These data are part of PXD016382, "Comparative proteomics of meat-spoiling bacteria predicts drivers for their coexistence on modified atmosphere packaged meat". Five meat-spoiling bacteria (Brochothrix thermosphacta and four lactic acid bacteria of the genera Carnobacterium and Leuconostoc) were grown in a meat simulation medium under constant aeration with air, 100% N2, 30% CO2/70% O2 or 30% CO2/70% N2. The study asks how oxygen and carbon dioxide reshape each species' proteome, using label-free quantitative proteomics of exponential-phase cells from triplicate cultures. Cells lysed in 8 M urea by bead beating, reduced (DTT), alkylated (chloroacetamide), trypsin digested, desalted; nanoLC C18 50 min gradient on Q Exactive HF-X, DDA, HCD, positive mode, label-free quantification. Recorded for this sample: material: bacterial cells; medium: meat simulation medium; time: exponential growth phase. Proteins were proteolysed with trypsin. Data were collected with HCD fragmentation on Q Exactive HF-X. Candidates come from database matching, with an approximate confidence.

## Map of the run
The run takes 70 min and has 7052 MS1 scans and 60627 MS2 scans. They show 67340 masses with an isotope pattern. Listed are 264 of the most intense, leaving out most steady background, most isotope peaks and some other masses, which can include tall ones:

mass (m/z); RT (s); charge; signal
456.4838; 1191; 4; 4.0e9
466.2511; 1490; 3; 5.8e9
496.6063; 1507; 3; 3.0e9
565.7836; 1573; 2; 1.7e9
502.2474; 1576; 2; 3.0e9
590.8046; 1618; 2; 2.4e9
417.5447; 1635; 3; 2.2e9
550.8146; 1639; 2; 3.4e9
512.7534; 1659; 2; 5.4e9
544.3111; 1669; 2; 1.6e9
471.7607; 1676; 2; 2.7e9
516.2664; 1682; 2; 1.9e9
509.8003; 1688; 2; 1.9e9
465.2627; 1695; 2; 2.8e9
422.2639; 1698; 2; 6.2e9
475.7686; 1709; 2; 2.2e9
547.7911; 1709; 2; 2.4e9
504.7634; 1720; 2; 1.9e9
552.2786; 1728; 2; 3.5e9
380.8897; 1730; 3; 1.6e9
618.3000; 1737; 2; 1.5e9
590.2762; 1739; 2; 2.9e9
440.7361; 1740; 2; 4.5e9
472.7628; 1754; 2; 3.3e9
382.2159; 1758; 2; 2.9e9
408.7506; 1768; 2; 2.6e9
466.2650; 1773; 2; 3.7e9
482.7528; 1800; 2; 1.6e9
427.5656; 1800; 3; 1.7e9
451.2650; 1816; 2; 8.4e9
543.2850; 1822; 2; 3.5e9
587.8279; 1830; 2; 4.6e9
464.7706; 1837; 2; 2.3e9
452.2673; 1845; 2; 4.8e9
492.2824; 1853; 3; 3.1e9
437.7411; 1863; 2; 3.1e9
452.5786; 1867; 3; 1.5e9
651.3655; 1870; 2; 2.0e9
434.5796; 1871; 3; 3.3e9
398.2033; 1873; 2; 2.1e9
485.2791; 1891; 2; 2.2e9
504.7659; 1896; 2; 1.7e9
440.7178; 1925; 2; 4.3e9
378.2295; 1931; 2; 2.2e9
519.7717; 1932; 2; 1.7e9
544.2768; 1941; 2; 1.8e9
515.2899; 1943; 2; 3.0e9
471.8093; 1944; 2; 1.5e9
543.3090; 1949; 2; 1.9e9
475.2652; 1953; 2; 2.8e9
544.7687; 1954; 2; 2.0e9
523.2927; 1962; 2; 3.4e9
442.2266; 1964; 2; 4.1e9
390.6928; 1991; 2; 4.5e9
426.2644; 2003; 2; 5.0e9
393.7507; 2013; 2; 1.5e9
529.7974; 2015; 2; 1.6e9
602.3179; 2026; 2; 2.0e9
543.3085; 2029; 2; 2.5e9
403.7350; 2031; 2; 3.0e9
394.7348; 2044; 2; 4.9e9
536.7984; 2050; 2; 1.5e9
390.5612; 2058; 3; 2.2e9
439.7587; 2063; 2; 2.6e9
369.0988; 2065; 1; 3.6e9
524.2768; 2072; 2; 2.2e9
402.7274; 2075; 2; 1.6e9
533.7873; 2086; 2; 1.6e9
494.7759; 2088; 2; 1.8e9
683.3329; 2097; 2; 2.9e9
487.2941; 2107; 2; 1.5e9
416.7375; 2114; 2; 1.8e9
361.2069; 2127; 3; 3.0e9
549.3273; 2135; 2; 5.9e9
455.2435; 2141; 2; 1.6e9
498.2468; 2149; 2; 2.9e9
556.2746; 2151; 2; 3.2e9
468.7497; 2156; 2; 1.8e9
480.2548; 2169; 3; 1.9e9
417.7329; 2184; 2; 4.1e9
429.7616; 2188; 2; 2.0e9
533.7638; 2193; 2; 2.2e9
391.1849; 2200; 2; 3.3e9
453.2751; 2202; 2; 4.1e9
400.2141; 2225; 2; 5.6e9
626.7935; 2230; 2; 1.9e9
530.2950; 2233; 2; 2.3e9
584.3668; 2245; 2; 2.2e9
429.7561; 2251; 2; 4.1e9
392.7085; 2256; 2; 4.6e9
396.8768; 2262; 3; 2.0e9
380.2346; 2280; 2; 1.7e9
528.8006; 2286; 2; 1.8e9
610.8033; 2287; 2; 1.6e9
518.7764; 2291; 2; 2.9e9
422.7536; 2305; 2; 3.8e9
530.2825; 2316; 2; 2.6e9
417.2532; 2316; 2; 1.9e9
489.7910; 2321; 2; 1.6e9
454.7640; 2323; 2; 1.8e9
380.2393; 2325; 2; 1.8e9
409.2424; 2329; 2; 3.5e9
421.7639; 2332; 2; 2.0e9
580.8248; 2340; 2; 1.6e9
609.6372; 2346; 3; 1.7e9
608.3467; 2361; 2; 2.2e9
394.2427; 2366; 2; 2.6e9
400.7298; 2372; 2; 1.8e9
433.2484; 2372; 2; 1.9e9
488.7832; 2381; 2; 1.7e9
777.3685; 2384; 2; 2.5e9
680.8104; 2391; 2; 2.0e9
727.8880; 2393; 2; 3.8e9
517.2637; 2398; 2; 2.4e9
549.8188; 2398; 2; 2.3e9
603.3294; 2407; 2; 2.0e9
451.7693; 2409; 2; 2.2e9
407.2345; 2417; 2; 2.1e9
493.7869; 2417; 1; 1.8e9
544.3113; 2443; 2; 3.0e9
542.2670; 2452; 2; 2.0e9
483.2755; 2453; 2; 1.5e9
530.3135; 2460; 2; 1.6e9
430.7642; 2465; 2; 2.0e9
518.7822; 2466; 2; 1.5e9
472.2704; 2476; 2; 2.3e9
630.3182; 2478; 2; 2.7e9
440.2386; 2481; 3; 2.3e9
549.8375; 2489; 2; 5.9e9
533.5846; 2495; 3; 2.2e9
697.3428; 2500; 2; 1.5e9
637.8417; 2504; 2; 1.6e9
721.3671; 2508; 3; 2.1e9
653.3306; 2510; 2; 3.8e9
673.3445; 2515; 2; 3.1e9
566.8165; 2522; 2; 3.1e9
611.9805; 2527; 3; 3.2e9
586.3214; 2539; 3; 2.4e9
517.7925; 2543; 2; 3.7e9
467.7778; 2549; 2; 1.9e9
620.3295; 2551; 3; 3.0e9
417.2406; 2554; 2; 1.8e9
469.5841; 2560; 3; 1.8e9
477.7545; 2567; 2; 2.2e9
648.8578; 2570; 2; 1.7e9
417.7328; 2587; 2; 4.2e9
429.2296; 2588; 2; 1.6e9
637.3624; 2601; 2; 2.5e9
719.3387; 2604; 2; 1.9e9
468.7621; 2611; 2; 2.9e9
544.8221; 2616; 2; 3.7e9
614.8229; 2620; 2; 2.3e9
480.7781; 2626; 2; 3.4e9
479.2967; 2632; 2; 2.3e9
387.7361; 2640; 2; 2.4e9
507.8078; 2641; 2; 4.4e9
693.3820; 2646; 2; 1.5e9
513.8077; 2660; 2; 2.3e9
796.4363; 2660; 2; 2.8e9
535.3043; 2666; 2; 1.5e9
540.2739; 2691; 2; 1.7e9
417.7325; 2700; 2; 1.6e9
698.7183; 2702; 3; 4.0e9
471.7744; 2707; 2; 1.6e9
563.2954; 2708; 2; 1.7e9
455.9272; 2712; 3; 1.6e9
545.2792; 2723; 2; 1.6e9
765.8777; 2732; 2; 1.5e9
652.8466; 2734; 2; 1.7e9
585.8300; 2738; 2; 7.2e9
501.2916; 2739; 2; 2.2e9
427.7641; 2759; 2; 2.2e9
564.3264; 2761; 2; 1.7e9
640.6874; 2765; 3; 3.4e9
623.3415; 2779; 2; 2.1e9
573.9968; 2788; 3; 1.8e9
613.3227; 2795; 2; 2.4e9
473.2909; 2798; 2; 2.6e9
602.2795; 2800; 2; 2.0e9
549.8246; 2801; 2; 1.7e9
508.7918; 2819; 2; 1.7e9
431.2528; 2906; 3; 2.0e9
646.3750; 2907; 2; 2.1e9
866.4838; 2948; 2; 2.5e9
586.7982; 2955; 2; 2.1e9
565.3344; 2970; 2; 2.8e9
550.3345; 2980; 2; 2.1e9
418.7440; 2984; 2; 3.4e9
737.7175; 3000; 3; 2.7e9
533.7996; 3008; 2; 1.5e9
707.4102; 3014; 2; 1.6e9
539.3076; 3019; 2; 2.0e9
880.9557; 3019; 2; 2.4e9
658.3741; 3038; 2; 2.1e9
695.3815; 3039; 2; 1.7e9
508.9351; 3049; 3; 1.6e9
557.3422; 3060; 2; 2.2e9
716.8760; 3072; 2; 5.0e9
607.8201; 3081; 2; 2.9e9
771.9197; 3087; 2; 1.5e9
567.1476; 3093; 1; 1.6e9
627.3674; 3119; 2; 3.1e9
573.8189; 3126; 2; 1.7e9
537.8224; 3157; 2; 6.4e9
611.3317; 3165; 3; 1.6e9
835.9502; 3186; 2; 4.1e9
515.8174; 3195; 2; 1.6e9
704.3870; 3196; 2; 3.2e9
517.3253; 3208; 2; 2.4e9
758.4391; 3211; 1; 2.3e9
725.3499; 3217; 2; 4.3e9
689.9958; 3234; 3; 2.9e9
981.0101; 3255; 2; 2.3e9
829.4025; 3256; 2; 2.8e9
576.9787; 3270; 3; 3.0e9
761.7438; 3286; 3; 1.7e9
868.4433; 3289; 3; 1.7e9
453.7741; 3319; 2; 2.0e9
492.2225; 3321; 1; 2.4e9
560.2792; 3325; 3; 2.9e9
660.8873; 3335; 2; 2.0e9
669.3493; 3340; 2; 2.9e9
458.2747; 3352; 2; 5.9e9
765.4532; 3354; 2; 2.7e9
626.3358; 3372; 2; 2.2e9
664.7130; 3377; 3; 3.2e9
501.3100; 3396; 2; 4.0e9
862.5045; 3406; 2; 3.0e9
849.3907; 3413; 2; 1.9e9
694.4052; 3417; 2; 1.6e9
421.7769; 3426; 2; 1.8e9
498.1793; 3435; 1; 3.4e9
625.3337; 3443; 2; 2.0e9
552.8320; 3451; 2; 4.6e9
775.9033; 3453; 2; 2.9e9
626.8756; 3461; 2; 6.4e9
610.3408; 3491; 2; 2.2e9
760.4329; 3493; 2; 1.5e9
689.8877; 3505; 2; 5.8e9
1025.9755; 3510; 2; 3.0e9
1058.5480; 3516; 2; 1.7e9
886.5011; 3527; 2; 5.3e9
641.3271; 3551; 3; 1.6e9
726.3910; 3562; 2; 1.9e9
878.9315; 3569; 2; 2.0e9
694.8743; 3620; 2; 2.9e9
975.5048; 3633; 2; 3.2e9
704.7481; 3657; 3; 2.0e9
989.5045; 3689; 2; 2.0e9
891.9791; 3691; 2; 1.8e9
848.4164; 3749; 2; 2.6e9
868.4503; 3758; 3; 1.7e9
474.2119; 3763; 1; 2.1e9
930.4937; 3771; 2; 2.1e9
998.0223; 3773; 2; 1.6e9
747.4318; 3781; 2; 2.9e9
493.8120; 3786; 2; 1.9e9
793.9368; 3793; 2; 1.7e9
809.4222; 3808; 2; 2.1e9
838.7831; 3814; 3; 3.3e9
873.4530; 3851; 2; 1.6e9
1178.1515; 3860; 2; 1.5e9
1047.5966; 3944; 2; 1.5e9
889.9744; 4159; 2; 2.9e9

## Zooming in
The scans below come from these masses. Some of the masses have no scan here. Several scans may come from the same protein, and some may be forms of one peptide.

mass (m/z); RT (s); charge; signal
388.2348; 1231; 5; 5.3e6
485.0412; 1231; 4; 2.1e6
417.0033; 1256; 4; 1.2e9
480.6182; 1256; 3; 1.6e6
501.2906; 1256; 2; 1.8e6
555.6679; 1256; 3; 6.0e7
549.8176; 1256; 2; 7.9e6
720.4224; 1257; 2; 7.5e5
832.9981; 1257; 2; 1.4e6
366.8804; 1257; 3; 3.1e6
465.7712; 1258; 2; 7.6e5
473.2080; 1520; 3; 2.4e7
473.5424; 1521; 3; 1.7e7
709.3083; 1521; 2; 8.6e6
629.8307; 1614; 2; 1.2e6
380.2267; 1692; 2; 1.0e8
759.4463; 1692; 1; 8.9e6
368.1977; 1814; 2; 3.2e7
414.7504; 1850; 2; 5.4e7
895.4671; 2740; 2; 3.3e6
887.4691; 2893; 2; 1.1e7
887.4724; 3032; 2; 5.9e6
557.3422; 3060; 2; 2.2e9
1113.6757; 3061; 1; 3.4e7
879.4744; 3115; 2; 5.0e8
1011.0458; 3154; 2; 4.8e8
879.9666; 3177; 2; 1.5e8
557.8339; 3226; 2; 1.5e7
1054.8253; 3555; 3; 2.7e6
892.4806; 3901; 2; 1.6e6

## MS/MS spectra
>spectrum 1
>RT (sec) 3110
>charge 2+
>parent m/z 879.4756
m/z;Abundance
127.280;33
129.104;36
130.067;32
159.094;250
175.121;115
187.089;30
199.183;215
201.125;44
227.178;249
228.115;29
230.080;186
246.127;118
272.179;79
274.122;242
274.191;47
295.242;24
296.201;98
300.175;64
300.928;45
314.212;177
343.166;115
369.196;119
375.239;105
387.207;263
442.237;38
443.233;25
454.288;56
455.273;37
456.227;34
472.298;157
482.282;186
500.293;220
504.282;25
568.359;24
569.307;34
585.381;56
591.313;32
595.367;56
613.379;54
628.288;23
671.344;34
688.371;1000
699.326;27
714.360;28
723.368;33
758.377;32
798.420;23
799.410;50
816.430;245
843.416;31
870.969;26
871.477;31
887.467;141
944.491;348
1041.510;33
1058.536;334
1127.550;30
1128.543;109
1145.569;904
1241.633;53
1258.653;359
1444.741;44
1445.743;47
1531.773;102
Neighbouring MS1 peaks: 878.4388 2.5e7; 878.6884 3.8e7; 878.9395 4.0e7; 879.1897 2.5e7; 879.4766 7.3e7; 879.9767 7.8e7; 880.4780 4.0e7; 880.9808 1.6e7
Labelled peaks:
159.094 imm W
175.121 y1
199.183 a2
201.125 LS internal
227.178 b2
246.127 SW-CO internal
272.179 WL-CO internal
274.122 SW internal
274.191 y2
296.201 b3-H2O
300.175 WL internal
314.212 b3
369.196 LSW-H2O internal
375.239 y3
387.207 LSW internal
472.298 a4
482.282 b4-H2O
500.293 b4
504.282 y4
585.381 a5
591.313 y5
595.367 b5-H2O
613.379 b5
671.344 y6-NH3
688.371 y6
714.360 y13-NH3^2
798.420 y7-H2O
799.410 y7-NH3
816.430 y7
871.477 b8
887.467 y8
944.491 y9
1041.510 y10-NH3
1058.536 y10
1127.550 y11-H2O
1128.543 y11-NH3
1145.569 y11
1241.633 y12-NH3
1258.653 y12
1444.741 y13
1445.743 y13+i
1531.773 y14
Rank 1: ILSWLSNGAQPSETVR
Est. probability: 0.99

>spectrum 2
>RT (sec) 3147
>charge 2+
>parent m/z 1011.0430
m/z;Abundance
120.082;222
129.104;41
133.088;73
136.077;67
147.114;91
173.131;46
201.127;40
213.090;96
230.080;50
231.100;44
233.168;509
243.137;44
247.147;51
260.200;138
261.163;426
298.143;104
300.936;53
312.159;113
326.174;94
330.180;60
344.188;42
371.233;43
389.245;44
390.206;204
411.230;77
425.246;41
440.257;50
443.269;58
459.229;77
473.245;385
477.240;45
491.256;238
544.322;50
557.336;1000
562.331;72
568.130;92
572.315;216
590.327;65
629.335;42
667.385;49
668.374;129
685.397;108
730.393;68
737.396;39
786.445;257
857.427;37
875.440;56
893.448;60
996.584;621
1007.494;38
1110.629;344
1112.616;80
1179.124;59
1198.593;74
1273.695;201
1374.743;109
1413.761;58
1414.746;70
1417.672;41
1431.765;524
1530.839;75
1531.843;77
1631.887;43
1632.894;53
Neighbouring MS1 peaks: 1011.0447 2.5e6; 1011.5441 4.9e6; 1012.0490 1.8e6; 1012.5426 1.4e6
Labelled peaks:
120.082 imm F
129.104 y1-H2O
136.077 imm Y
147.114 y1
173.131 TV-CO internal
201.127 TV internal
213.090 ET-H2O internal
231.100 ET internal
233.168 a2
243.137 IE internal
260.200 y2
261.163 b2
298.143 PAE internal
326.174 IET-H2O internal
344.188 IET internal
371.233 y3-H2O
389.245 y3
390.206 b3
411.230 PAEI internal
440.257 PITQ internal
473.245 b4-H2O
491.256 b4
557.336 y5
562.331 a5
572.315 b5-H2O
590.327 b5
629.335 b6-H2O
667.385 y6-H2O
668.374 y6-NH3
685.397 y6
730.393 b7-H2O
786.445 y7
893.448 b8-H2O
996.584 y9
1007.494 b9-H2O
1110.629 y10
1273.695 y11
1374.743 y12
1413.761 y13-H2O
1414.746 y13-NH3
1431.765 y13
1530.839 y14
1531.843 y14+i
1631.887 y15
1632.894 y15+i
Rank 1: FIETVGTYNPITQPAEIK
Est. probability: 0.99

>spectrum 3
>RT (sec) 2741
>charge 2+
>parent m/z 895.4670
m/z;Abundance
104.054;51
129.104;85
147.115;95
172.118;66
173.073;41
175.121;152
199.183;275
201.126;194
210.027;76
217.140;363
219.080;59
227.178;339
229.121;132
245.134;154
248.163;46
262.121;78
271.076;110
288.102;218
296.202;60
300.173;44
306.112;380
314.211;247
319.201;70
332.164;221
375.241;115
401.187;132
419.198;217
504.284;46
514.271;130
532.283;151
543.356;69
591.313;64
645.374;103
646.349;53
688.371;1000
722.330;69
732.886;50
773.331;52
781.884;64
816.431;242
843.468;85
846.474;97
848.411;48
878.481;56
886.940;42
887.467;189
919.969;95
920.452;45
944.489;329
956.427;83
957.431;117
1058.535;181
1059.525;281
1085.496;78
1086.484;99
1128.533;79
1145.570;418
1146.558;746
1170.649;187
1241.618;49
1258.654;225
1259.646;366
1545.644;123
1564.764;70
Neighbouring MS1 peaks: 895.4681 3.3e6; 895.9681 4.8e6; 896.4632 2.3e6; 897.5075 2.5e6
Against scan 1, the neutral mass is about 31.98 Da heavier. Recurring here: scan 1's y5, y6, y7, y8, y9, y10, y11 and y12. Shifted by that mass: scan 1's b4 to 532.283, b5 to 645.374.
Labelled peaks:
175.121 y1
199.183 a2
201.126 LS internal
227.178 b2
288.102 SW(diox)-H2O internal
296.202 b3-H2O
306.112 SW(diox) internal
314.211 b3
332.164 W(diox)L internal
375.241 y3
401.187 LSW(diox)-H2O internal
419.198 LSW(diox) internal
504.284 y4
514.271 b4-H2O
532.283 b4
591.313 y5
645.374 b5
688.371 y6
816.431 y7
887.467 y8
944.489 y9
1058.535 y10
1128.533 y11-NH3
1145.570 y11
1241.618 y12-NH3
1258.654 y12
Rank 1: ILSW(diox)LSNGAQPSETVR
Est. probability: 0.90

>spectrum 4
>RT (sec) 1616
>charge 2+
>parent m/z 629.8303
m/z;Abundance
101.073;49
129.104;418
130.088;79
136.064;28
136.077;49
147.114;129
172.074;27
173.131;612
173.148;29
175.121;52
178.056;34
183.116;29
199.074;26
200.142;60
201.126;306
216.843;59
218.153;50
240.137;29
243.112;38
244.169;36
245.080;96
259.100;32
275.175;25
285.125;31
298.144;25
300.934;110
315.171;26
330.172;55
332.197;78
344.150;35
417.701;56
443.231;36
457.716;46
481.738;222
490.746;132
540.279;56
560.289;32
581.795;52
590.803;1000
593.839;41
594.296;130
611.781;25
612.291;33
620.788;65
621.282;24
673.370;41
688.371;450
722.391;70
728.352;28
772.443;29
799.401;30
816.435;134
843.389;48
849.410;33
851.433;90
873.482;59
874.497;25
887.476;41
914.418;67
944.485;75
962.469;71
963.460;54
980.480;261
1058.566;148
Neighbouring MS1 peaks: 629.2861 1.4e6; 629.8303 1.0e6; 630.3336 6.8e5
Compared with scan 1, the neutral mass is about 499.29 Da lighter. The peaks in common include that scan's y1, y6, y7, y8 and y9.
Labelled peaks:
101.073 imm Q
173.131 a2
175.121 y1
183.116 b2-H2O
201.126 b2
243.112 NGA internal
298.144 b3-NH3
315.171 b3
330.172 ETV internal
443.231 b5
688.371 y6
799.401 y7-NH3
816.435 y7
887.476 y8
944.485 y9
Rank 1: LSNGAQPSETVR
Est. probability: 0.99

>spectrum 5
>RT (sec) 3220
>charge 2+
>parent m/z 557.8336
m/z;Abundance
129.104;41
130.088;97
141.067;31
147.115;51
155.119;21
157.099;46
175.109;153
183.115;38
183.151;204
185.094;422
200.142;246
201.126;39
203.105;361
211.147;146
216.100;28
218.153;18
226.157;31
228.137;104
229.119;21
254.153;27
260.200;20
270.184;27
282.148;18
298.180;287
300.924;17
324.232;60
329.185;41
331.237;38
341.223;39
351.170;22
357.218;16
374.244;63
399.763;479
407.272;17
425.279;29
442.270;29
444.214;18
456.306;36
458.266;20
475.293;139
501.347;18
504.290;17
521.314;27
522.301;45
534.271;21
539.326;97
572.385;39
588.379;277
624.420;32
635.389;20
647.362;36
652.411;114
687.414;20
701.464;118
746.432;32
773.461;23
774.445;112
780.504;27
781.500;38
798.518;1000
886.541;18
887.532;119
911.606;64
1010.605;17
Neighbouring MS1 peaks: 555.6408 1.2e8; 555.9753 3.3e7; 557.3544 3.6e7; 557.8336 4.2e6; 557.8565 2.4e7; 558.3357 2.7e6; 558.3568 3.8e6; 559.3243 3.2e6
Labelled peaks:
129.104 y1-H2O
130.088 y1-NH3
147.115 y1
200.142 a2
201.126 y2-NH3
218.153 y2
228.137 b2
331.237 y3
341.223 b3
501.347 y5
572.385 y6
687.414 y7
774.445 y8
887.532 y9
Rank 1: NLLSN(deam)AGILAK
Est. probability: 0.95

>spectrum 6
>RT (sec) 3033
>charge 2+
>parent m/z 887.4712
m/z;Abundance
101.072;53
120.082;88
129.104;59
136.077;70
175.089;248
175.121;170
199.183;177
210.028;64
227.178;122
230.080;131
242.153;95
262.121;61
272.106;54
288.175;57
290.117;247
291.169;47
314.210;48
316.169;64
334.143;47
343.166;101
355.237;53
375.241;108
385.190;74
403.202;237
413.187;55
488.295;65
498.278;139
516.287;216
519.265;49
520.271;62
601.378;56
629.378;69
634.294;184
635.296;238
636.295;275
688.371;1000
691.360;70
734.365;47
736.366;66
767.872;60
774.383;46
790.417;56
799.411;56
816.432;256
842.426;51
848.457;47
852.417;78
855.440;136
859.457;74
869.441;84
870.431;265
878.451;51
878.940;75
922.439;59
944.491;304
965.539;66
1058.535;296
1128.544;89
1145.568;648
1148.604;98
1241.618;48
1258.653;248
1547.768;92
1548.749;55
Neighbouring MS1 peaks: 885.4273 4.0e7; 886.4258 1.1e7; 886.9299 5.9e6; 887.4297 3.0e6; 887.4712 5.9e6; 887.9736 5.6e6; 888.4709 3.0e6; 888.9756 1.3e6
Relative to scan 1, this peptide measures about 15.99 Da heavier. Recurring here: scan 1's y1, y3, y6, y7, y9, y10, y11 and y12. Shifted by that mass: that scan's b4 to 516.287, b5 to 629.378, y14 to 1547.768.
Labelled peaks:
101.072 imm Q
175.121 y1
199.183 a2
227.178 b2
262.121 SW(ox)-CO internal
272.106 SW(ox)-H2O internal
288.175 W(ox)L-CO internal
290.117 SW(ox) internal
314.210 b3
316.169 W(ox)L internal
375.241 y3
385.190 LSW(ox)-H2O internal
403.202 LSW(ox) internal
488.295 a4
498.278 b4-H2O
516.287 b4
601.378 a5
629.378 b5
688.371 y6
774.383 y14^2
799.411 y7-NH3
816.432 y7
944.491 y9
1058.535 y10
1128.544 y11-NH3
1145.568 y11
1241.618 y12-NH3
1258.653 y12
1547.768 y14
Rank 1: ILSW(ox)LSNGAQPSETVR
Est. probability: 0.90

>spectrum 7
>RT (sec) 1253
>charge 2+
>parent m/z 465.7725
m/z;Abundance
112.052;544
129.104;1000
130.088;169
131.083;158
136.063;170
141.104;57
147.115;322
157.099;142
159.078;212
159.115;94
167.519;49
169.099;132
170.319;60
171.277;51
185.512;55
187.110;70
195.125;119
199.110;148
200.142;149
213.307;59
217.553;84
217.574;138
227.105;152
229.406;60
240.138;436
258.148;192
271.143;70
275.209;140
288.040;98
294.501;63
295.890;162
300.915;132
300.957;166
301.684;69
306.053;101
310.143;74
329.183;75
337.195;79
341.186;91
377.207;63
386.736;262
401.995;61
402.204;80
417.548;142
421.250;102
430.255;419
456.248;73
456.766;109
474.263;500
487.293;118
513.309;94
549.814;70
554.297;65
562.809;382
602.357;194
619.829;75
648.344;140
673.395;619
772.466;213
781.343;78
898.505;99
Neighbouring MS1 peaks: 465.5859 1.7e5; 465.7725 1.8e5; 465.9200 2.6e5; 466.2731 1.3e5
Labelled peaks:
129.104 y1-H2O
130.088 y1-NH3
131.083 a2
147.115 y1
159.078 b2
159.115 SV-CO internal
169.099 SV-H2O internal
187.110 SV internal
199.110 PT internal
200.142 AK internal
240.138 b3-H2O
258.148 b3
301.684 y5^2
329.183 b4
377.207 y3
386.736 y7^2
421.250 y8-H2O^2
430.255 y8^2
456.248 y4-H2O
456.766 prec-H2O^2
474.263 y4
602.357 y5
673.395 y6
772.466 y7
Rank 1: ASVAKPTEK
Est. probability: 0.99

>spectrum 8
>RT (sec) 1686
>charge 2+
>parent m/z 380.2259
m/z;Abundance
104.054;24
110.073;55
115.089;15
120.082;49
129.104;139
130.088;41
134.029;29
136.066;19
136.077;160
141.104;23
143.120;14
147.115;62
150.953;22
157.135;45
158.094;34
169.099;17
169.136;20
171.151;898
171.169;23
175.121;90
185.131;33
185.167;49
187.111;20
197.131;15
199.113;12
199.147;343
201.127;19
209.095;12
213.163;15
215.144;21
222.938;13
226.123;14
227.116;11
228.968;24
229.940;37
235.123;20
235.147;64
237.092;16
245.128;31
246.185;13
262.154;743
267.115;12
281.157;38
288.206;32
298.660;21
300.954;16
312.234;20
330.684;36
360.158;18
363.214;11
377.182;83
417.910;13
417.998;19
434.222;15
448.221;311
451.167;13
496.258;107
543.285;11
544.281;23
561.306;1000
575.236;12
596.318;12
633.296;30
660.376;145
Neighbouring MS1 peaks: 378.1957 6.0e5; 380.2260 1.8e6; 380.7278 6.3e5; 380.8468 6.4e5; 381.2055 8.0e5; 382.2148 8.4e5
Labelled peaks:
157.135 IA-CO internal
158.094 y1-NH3
171.151 a2
175.121 y1
185.131 IA internal
185.167 VI-CO internal
199.147 b2
213.163 VI internal
245.128 y2-NH3
262.154 y2
281.157 y5^2
312.234 b3
360.158 y3-NH3
377.182 y3
448.221 y4
544.281 y5-NH3
561.306 y5
660.376 y6
Rank 1: VVIADSR
Est. probability: 0.99

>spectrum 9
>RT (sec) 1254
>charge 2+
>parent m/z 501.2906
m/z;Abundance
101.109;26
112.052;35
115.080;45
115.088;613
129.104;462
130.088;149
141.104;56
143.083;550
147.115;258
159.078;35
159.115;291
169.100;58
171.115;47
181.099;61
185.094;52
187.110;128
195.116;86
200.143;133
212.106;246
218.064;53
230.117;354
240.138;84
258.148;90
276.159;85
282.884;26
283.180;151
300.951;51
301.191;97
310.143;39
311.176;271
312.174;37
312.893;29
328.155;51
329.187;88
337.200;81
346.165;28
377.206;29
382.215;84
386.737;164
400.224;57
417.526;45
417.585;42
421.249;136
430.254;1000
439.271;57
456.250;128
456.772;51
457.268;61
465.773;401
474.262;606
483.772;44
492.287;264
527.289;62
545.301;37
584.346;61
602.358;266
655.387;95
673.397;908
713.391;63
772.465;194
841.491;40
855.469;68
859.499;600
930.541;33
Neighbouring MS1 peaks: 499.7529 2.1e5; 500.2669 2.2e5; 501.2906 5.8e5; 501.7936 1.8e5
Against scan 7, this peptide measures about 71.04 Da heavier. Shared peaks include scan 7's y1, y3, y4, y5, y6, y7, y7^2 and y8^2. Moved by the same mass, divided by the ion's charge: that scan's b2 to 230.117 (b3 here), b3 to 329.187 (b4 here), b4 to 400.224 (b5 here), y5^2 to 337.200 (y6^2 here).
Labelled peaks:
101.109 imm K
115.088 a2
129.104 y1-H2O
130.088 y1-NH3
143.083 b2
147.115 y1
159.078 AS internal
159.115 SV-CO internal
169.100 SV-H2O internal
171.115 VA internal
187.110 SV internal
200.143 AK internal
212.106 b3-H2O
230.117 b3
258.148 y2-H2O
276.159 y2
301.191 a4
310.143 PTE-H2O internal
311.176 b4-H2O
328.155 PTE internal
329.187 b4
337.200 y6^2
377.206 y3
382.215 b5-H2O
386.737 y7^2
400.224 b5
421.249 y8-H2O^2
430.254 y8^2
456.250 y4-H2O
456.772 y9-H2O^2
465.773 y9^2
474.262 y4
492.287 prec-H2O^2
584.346 y5-H2O
602.358 y5
655.387 y6-H2O
673.397 y6
772.465 y7
841.491 y8-H2O
855.469 b9
859.499 y8
930.541 y9
Rank 1: AASVAKPTEK
Est. probability: 0.99

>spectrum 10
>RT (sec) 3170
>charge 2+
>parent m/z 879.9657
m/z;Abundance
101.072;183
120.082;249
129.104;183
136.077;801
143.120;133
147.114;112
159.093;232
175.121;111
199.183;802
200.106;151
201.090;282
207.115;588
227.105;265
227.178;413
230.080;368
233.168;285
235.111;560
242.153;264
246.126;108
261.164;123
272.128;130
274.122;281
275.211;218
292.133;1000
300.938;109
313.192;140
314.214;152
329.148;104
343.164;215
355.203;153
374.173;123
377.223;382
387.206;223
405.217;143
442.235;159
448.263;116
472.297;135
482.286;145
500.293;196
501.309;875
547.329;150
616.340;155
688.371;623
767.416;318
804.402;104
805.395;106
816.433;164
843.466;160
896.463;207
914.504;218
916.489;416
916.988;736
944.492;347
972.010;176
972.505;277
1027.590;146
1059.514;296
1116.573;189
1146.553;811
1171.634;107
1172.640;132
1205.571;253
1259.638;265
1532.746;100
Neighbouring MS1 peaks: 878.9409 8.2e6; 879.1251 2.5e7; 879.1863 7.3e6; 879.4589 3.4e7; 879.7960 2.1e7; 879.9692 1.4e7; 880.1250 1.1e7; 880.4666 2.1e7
Relative to scan 1, the neutral mass is about 0.98 Da heavier. The peaks in common include that scan's b2, b3, b4, y1, y6, y7 and y9. Moved by the same mass: scan 1's y10 to 1059.514, y11 to 1146.553, y12 to 1259.638, y14 to 1532.746.
Labelled peaks:
101.072 imm Q
159.093 imm W
175.121 y1
199.183 a2
227.178 b2
314.214 b3
387.206 LSW internal
472.297 a4
482.286 b4-H2O
500.293 b4
688.371 y6
816.433 y7
944.492 y9
1059.514 y10
1146.553 y11
1259.638 y12
1532.746 y14
Rank 1: ILSWLSN(deam)GAQPSETVR
Est. probability: 0.99

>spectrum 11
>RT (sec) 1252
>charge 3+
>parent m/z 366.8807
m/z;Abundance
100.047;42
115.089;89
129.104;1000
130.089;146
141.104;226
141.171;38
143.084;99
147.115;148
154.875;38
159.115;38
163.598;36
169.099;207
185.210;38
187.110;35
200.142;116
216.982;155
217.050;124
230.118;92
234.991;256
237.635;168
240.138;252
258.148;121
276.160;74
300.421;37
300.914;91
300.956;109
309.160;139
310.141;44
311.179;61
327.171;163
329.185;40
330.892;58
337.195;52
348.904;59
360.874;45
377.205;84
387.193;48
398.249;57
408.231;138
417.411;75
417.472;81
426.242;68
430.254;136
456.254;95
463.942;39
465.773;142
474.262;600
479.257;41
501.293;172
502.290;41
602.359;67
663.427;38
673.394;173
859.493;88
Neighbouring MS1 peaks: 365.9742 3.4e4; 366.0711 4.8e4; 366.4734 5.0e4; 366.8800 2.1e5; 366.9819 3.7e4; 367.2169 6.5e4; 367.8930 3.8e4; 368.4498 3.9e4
Against scan 9, this peptide measures about 97.05 Da heavier. The two peak together, so the shorter may have broken off the longer in the ion source. The peaks in common include scan 9's y2, y3, y4, y5, y6, y8, y8^2 and y9^2. Shifted by that mass: that scan's b2 to 240.138 (b3 here), b3 to 327.171 (b4 here), b4 to 426.242 (b5 here).
Labelled peaks:
115.089 AA-CO internal
129.104 y1-H2O
130.089 y1-NH3
141.104 a2
143.084 AA internal
147.115 y1
159.115 SV-CO internal
169.099 b2
187.110 SV internal
200.142 AK internal
230.118 AAS internal
237.635 y4^2
240.138 b3
258.148 y2-H2O
276.160 y2
309.160 b4-H2O
327.171 b4
329.185 AASV internal
360.874 prec-H2O^3
377.205 y3
408.231 b5-H2O
426.242 b5
430.254 y8^2
456.254 y4-H2O
465.773 y9^2
474.262 y4
501.293 y10^2
602.359 y5
673.394 y6
859.493 y8
Rank 1: PAASVAKPTEK
Est. probability: 0.99

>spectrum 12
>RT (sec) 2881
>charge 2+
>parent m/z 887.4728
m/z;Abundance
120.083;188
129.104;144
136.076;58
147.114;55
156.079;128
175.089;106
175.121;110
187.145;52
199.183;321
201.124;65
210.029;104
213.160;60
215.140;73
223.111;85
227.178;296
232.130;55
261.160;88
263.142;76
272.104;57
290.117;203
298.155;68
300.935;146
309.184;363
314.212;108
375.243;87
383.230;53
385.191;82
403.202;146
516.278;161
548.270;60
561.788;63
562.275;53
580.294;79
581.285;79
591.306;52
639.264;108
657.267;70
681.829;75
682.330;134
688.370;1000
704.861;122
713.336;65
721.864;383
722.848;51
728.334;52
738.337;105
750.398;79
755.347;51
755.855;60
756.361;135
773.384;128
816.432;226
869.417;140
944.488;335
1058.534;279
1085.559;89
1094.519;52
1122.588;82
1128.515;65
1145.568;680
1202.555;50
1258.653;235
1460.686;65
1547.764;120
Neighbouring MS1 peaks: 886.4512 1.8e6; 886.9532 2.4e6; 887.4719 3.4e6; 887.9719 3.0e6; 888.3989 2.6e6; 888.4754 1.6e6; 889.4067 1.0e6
Same precursor as scan 6, but 3 min earlier. Recurring here: that scan's y3, y6, y7, y9, y10, y11, y12 and y14.
Labelled peaks:
175.121 y1
199.183 a2
201.124 LS internal
227.178 b2
272.104 SW(ox)-H2O internal
290.117 SW(ox) internal
314.212 b3
375.243 y3
385.191 LSW(ox)-H2O internal
403.202 LSW(ox) internal
688.370 y6
721.864 y13-H2O^2
816.432 y7
944.488 y9
1058.534 y10
1145.568 y11
1258.653 y12
1547.764 y14
Rank 1: ILSW(ox)LSNGAQPSETVR
Est. probability: 0.90

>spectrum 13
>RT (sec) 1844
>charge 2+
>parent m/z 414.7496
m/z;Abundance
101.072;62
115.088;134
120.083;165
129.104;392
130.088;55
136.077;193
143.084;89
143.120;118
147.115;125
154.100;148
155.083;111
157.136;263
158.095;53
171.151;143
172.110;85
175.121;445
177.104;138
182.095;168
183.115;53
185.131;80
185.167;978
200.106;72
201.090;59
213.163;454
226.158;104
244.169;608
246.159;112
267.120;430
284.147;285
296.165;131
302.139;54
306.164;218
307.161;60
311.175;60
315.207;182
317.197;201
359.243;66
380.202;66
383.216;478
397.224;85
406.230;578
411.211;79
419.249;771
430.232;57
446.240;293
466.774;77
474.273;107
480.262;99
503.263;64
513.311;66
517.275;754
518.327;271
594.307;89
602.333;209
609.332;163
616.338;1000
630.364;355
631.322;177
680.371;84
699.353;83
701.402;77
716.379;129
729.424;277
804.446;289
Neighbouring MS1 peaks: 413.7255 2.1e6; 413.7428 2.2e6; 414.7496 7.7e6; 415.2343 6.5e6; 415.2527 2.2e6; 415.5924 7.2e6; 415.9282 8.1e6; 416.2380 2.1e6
Labelled peaks:
129.104 y1-H2O
130.088 y1-NH3
147.115 y1
185.167 a2
213.163 b2
226.158 y2-H2O
244.169 y2
302.139 VSD internal
315.207 y3
430.232 y4
616.338 y6
729.424 y7
Rank 1: VLVSDAPK
Est. probability: 0.99
Likely interfering peptide: LNGADIAR, 2+, precursor 415.24. Ions: y1 175.121, y2 246.159, y3 359.243, y4 474.273, y6 602.333, y7 716.379

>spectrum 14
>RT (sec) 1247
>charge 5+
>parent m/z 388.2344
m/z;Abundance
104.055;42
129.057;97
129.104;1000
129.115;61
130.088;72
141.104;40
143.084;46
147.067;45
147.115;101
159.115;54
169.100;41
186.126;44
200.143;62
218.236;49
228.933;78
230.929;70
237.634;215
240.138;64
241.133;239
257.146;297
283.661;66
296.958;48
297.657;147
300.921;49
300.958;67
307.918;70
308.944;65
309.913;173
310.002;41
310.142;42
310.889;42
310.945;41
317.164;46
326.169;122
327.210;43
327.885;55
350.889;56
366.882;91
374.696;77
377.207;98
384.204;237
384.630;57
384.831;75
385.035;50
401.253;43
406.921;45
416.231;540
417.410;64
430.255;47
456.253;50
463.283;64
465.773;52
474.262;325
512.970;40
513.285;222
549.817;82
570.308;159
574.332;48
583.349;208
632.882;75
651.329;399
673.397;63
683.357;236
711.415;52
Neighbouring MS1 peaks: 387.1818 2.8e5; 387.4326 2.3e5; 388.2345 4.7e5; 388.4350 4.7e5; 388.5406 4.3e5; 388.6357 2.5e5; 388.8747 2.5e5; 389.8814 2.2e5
Against scan 11, the neutral mass is about 838.52 Da heavier. Recurring here: that scan's y1, y3, y4, y4^2, y6, y8^2 and y9^2.
Labelled peaks:
129.104 y1-H2O
130.088 y1-NH3
147.115 y1
237.634 y4^2
240.138 PAA internal
366.882 y11^3
377.207 y3
384.630 prec-H2O^5
384.831 prec-NH3^5
385.035 prec-NH3^5+i
401.253 b4
430.255 y8^2
456.253 y4-H2O
465.773 y9^2
474.262 y4
512.970 y16^3
549.817 y11^2
583.349 b13^2
632.882 b14^2
673.397 y6
711.415 b8
Rank 1: SGKKPAAAKPAASVAKPTEK
Est. probability: 0.99

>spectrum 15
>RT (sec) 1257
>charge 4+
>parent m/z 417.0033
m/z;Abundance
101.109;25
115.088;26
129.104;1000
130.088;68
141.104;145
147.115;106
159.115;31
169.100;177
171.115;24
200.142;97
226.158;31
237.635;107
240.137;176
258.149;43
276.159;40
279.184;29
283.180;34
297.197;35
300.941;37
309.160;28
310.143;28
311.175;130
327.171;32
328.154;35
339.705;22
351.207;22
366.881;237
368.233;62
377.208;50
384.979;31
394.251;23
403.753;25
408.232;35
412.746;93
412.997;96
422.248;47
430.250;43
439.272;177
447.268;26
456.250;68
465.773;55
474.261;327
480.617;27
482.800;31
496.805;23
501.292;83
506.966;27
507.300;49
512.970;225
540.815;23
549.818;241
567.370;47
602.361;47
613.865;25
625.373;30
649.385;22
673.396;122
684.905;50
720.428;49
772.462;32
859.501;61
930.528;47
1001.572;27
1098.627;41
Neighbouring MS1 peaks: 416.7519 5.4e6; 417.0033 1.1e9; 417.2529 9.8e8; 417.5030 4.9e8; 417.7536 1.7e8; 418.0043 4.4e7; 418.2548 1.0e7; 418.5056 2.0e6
Compared with scan 14, the neutral mass is about 272.15 Da lighter. Recurring here: that scan's y4, y4^2, y6, y8^2, y9^2, y11^2, y11^3 and y16^3. Moved by the same mass, divided by the ion's charge: that scan's b8 to 439.272 (b5 here), b13^2 to 447.268 (b10^2 here), b14^2 to 496.805 (b11^2 here).
Labelled peaks:
101.109 a1
129.104 y1-H2O
130.088 y1-NH3
141.104 PA-CO internal
147.115 y1
169.100 PA internal
171.115 VA internal
200.142 AK internal
226.158 b2
237.635 y4^2
240.137 PAA internal
258.149 y2-H2O
276.159 y2
279.184 b3-H2O
297.197 b3
310.143 PTE-H2O internal
311.175 PAAA internal
327.171 PAAS internal
328.154 PTE internal
351.207 b4-NH3
366.881 y11^3
368.233 b4
377.208 y3
384.979 y16^4
403.753 b9^2
412.746 prec-NH3^4
412.997 prec-NH3^4+i
422.248 b5-NH3
430.250 y8^2
439.272 b5
447.268 b10^2
456.250 y4-H2O
465.773 y9^2
474.261 y4
480.617 y15^3
496.805 b11^2
501.292 y10^2
506.966 b16^3
507.300 b16^3+i
512.970 y16^3
540.815 y11-H2O^2
549.818 y11^2
567.370 b6
602.361 y5
613.865 y12^2
649.385 y13^2
673.396 y6
684.905 y14^2
720.428 y15^2
772.462 y7
859.501 y8
930.528 y9
1001.572 y10
1098.627 y11
Rank 1: KPAAAKPAASVAKPTEK
Est. probability: 0.99

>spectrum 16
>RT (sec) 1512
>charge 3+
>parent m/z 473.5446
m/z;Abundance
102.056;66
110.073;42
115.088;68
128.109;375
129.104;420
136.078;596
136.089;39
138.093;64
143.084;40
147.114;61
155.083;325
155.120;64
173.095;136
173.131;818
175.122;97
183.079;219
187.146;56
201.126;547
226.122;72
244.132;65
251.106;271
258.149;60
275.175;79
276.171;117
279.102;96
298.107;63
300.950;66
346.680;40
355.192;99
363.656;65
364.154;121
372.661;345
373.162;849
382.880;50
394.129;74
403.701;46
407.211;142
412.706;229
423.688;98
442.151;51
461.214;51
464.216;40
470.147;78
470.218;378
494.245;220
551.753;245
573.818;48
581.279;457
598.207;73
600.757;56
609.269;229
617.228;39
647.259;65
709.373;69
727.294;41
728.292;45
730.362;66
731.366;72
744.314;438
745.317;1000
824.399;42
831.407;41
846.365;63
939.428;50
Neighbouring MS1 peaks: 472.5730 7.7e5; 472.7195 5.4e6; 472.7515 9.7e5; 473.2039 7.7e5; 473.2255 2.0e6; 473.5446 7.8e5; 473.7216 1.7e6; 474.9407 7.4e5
Labelled peaks:
102.056 a1
136.078 imm Y
173.095 a2
175.122 y1
183.079 b2-H2O
276.171 y2
298.107 b3-H2O
346.680 y6-NH3^2
355.192 y6^2
394.129 DYD internal
403.701 y7-H2O^2
407.211 y3
412.706 y7^2
461.214 y8-H2O^2
470.218 y8^2
494.245 y4
551.753 y9^2
581.279 y5
600.757 y10-NH3^2
609.269 y10^2
709.373 y6
824.399 y7
939.428 y8
Rank 1: EADYDDKSSMTR with an M+1 precursor
Est. probability: 0.99

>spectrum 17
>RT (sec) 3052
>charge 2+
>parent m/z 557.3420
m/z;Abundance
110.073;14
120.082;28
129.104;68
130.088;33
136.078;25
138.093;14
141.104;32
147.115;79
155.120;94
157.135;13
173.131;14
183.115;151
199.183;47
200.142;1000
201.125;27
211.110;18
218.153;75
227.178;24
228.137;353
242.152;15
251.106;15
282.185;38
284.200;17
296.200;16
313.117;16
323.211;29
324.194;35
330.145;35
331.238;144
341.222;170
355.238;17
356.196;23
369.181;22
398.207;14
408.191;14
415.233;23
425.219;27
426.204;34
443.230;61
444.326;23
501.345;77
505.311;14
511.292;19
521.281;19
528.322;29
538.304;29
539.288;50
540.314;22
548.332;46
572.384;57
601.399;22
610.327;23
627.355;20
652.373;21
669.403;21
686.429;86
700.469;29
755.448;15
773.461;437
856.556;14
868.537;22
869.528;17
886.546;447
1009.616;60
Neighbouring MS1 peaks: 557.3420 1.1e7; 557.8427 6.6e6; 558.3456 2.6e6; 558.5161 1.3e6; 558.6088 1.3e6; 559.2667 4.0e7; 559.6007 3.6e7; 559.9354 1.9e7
Against scan 5, this peptide measures about 0.98 Da lighter. Recurring here: that scan's b2, b3, y1, y2, y3, y5 and y6. Shifted by that mass: scan 5's y7 to 686.429, y8 to 773.461, y9 to 886.546.
Labelled peaks:
129.104 y1-H2O
130.088 y1-NH3
147.115 y1
199.183 LL-CO internal
200.142 a2
201.125 y2-NH3
211.110 b2-NH3
218.153 y2
227.178 LL internal
228.137 b2
242.152 AGI internal
284.200 GIL internal
323.211 b3-H2O
324.194 b3-NH3
330.145 SNAG internal
331.238 y3
341.222 b3
355.238 AGIL internal
356.196 NAGI internal
444.326 y4
501.345 y5
548.332 prec-H2O^2
572.384 y6
669.403 y7-NH3
686.429 y7
755.448 y8-H2O
773.461 y8
868.537 y9-H2O
886.546 y9
Rank 1: NLLSNAGILAK
Est. probability: 0.99

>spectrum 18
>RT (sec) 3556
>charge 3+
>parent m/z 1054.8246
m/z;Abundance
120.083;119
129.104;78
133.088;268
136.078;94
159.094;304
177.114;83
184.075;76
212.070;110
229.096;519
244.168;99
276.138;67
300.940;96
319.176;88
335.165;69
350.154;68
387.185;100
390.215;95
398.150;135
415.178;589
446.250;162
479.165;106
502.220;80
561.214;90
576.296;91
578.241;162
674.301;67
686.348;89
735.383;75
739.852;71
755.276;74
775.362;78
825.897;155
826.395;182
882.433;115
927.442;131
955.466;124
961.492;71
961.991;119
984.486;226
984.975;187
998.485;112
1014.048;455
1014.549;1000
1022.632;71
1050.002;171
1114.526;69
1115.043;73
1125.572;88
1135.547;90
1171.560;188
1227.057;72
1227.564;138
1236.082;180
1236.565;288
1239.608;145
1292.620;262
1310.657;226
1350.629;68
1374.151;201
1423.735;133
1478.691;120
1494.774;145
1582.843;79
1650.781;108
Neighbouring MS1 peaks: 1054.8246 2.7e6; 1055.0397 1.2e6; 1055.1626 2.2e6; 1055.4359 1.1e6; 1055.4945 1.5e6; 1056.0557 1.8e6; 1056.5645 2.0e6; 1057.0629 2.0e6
Labelled peaks:
120.083 imm F
136.078 imm Y
159.094 imm W
212.070 b2-NH3
229.096 b2
319.176 y3
350.154 WY internal
387.185 a3
390.215 y4
398.150 b3-NH3
415.178 b3
561.214 b4-NH3
576.296 y5
578.241 b4
674.301 b5-NH3
739.852 y14^2
775.362 y15^2
825.897 y16^2
826.395 y7
882.433 y17^2
927.442 y8
984.486 y19^2
998.485 y9
1050.002 y20^2
1114.526 y21^2
1135.547 y10
1171.560 y22^2
1227.057 y23-H2O^2
1227.564 y23-NH3^2
1236.082 y23^2
1292.620 y24^2
1350.629 y12
1374.151 y25^2
1478.691 y14
1650.781 y16
Rank 1: NNWYLENEMGFITAGASQHATSYWASGR with an M+1 precursor
Est. probability: 0.99

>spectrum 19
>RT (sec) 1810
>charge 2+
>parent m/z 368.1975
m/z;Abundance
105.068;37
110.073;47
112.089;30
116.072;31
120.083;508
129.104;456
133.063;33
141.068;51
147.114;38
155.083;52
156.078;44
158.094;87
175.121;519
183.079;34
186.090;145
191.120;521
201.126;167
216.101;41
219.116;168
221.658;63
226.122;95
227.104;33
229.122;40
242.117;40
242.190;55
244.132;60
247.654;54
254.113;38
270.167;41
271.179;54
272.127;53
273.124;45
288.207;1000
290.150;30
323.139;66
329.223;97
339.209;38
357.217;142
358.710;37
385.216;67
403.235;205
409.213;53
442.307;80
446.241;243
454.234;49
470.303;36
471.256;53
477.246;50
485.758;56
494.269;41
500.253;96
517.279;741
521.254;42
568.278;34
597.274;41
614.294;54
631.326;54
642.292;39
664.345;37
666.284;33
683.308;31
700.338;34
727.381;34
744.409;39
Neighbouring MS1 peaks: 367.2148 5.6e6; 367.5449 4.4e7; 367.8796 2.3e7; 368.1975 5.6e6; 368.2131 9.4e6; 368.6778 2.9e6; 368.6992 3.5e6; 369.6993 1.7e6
Labelled peaks:
112.089 imm R-NH3
120.083 imm F
158.094 y1-NH3
175.121 y1
191.120 a2
219.116 b2
272.127 GVD internal
273.124 y2-NH3
290.150 b3
446.241 b5
500.253 y5-NH3
517.279 y5
664.345 y6
Rank 1: AFAGVDR
Est. probability: 0.99
Likely interfering peptide: IKDINNDLR, 3+, precursor 367.55. Ions: b2 242.190, y2 288.207, b3 357.217, y3 403.235, b4 470.303, y5 631.326, y6 744.409

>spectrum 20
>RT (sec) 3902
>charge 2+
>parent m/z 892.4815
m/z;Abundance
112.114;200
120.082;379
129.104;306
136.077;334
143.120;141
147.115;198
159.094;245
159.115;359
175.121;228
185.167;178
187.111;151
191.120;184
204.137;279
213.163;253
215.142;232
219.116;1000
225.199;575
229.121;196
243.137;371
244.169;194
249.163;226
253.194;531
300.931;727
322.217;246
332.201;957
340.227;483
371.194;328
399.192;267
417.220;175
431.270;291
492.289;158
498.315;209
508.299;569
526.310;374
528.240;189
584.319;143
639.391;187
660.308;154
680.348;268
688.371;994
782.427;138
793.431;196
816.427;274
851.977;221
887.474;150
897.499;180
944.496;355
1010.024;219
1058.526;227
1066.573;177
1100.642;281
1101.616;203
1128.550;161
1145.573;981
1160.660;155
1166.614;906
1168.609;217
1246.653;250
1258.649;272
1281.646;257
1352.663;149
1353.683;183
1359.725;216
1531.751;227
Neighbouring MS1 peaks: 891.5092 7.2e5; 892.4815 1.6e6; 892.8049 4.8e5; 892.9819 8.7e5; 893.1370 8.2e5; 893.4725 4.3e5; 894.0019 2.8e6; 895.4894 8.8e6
Relative to scan 1, the neutral mass is about 26.01 Da heavier. The peaks in common include scan 1's y6, y7, y8, y9, y10, y11, y12 and y14. Shifted by that mass: that scan's b2 to 253.194, b3 to 340.227, b4 to 526.310, b5 to 639.391, b8 to 897.499.
Labelled peaks:
112.114 a1
159.094 imm W
175.121 y1
225.199 a2
253.194 b2
322.217 b3-H2O
340.227 b3
498.315 a4
508.299 b4-H2O
526.310 b4
639.391 b5
688.371 y6
816.427 y7
887.474 y8
897.499 b8
944.496 y9
1058.526 y10
1128.550 y11-NH3
1145.573 y11
1258.649 y12
1531.751 y14
Rank 1: (+26)-ILSWLSNGAQPSETVR
Est. probability: 0.85
Could also be: other (0.15)

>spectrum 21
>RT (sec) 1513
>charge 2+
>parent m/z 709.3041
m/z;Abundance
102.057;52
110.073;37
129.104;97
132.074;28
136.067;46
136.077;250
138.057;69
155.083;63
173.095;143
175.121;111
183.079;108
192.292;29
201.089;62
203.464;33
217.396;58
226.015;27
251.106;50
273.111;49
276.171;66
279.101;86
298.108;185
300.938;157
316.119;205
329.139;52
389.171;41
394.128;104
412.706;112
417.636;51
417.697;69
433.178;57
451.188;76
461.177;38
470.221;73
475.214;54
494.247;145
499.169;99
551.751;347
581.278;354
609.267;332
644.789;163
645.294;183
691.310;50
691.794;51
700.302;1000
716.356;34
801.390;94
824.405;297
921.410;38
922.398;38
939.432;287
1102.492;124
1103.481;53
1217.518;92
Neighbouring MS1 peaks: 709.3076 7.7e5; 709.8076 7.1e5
Labelled peaks:
102.057 a1
136.077 imm Y
173.095 a2
175.121 y1
183.079 b2-H2O
201.089 b2
251.106 DY-CO internal
276.171 y2
279.101 DY internal
298.108 b3-H2O
316.119 b3
394.128 DYD internal
412.706 y7^2
461.177 b4-H2O
470.221 y8^2
494.247 y4
551.751 y9^2
581.278 y5
609.267 y10^2
644.789 y11^2
645.294 y11^2+i
700.302 prec-H2O^2
824.405 y7
921.410 y8-H2O
922.398 y8-NH3
939.432 y8
1102.492 y9
1217.518 y10
Rank 1: EADYDDKSSMTR
Est. probability: 0.90

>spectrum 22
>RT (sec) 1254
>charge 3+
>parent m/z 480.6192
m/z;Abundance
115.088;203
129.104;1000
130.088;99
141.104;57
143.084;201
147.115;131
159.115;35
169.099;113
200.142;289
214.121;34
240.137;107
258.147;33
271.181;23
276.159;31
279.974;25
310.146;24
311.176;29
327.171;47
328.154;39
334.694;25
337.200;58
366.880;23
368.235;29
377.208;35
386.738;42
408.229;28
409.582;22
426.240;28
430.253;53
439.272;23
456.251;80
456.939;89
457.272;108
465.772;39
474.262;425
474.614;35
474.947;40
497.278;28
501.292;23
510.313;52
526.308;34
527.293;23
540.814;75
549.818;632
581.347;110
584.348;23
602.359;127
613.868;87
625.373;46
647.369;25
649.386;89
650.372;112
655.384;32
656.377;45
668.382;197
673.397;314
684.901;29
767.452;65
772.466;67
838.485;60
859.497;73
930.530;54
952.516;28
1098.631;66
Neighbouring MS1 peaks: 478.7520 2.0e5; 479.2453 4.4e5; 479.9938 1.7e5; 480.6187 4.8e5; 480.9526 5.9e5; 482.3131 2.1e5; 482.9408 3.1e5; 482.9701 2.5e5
Against scan 15, this peptide measures about 225.15 Da lighter. The two peak together, so the shorter may have broken off the longer in the ion source. The peaks in common include that scan's y9, y9^2, y10^2, y11, y11^2, y12^2, y13^2 and y14^2. Moved by the same mass, divided by the ion's charge: scan 15's b4 to 143.084 (b2 here), b5 to 214.121 (b3 here), b10^2 to 334.694 (b8^2 here).
Labelled peaks:
115.088 a2
129.104 y1-H2O
130.088 y1-NH3
141.104 PA-CO internal
143.084 b2
147.115 y1
169.099 PA internal
200.142 AK internal
214.121 b3
240.137 PAA internal
258.147 y2-H2O
271.181 AAK internal
276.159 y2
310.146 PTE-H2O internal
327.171 PAAS internal
328.154 PTE internal
334.694 b8^2
337.200 y6^2
368.235 AAKP internal
377.208 y3
386.738 y7^2
409.582 y12^3
426.240 PAASV internal
430.253 y8^2
439.272 b5
456.251 y4-H2O
456.939 y14^3
457.272 y14^3+i
465.772 y9^2
474.262 y4
474.614 prec-H2O^3
474.947 prec-NH3^3
497.278 PAASVA internal
501.292 y10^2
510.313 b6
540.814 y11-H2O^2
549.818 y11^2
581.347 b7
584.348 y5-H2O
602.359 y5
613.868 y12^2
647.369 b14^2
649.386 y13^2
650.372 b8-H2O
655.384 y6-H2O
656.377 y6-NH3
668.382 b8
673.397 y6
684.901 y14^2
767.452 b9
772.466 y7
838.485 b10
859.497 y8
930.530 y9
1098.631 y11
Rank 1: AAAKPAASVAKPTEK
Est. probability: 0.99

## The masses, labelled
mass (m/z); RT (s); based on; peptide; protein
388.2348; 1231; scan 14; SGKKPAAAKPAASVAKPTEK; rpsP
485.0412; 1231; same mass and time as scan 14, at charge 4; SGKKPAAAKPAASVAKPTEK; rpsP
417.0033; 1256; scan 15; KPAAAKPAASVAKPTEK; rpsP
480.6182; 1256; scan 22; AAAKPAASVAKPTEK; rpsP
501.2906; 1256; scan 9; AASVAKPTEK; rpsP
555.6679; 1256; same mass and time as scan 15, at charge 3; KPAAAKPAASVAKPTEK; rpsP
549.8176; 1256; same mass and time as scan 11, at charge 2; PAASVAKPTEK; rpsP
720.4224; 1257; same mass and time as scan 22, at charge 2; AAAKPAASVAKPTEK; rpsP
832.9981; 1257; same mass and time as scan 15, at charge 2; KPAAAKPAASVAKPTEK; rpsP
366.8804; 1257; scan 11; PAASVAKPTEK; rpsP
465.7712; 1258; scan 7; ASVAKPTEK; rpsP
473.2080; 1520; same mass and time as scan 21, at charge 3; EADYDDKSSMTR; NAD(P)H-binding protein (A0AB35FWQ4)
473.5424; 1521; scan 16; EADYDDKSSMTR with an M+1 precursor; NAD(P)H-binding protein (A0AB35FWQ4)
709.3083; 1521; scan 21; EADYDDKSSMTR; NAD(P)H-binding protein (A0AB35FWQ4)
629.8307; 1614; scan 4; LSNGAQPSETVR; rpsP
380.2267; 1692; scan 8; VVIADSR; rpsP
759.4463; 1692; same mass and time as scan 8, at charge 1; VVIADSR; rpsP
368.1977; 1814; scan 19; AFAGVDR; NAD(P)H-binding protein (A0AB35FWQ4)
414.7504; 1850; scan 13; VLVSDAPK; NAD(P)H-binding protein (A0AB35FWQ4)
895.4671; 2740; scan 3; ILSW(diox)LSNGAQPSETVR; rpsP
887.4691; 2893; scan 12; ILSW(ox)LSNGAQPSETVR; rpsP
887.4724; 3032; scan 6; ILSW(ox)LSNGAQPSETVR; rpsP
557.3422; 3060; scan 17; NLLSNAGILAK; rpsP
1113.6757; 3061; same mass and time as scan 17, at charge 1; NLLSNAGILAK; rpsP
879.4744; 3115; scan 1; ILSWLSNGAQPSETVR; rpsP
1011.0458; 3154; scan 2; FIETVGTYNPITQPAEIK; rpsP
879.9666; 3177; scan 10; ILSWLSN(deam)GAQPSETVR; rpsP
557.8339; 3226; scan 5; NLLSN(deam)AGILAK; rpsP
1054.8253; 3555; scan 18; NNWYLENEMGFITAGASQHATSYWASGR with an M+1 precursor; NAD(P)H-binding protein (A0AB35FWQ4)
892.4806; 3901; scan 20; (+26)-ILSWLSNGAQPSETVR; rpsP

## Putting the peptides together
- Scans 1, 2, 3, 4, 5, 6, 7, 8, 9, 10, 11, 12, 14, 15, 17, 20 and 22: 11 peptides of Small ribosomal subunit protein bS16 (rpsP, A0A9Q3XUV9). These scans cover residues 20-26, 33-50, 56-82 and 88-107 of its 137 residues.
- Scans 13, 16, 18, 19 and 21: 4 peptides of NAD(P)H-binding protein (KII88_00285, A0AB35FWQ4). These scans cover residues 50-68, 139-166 and 182-189 of its 284 residues.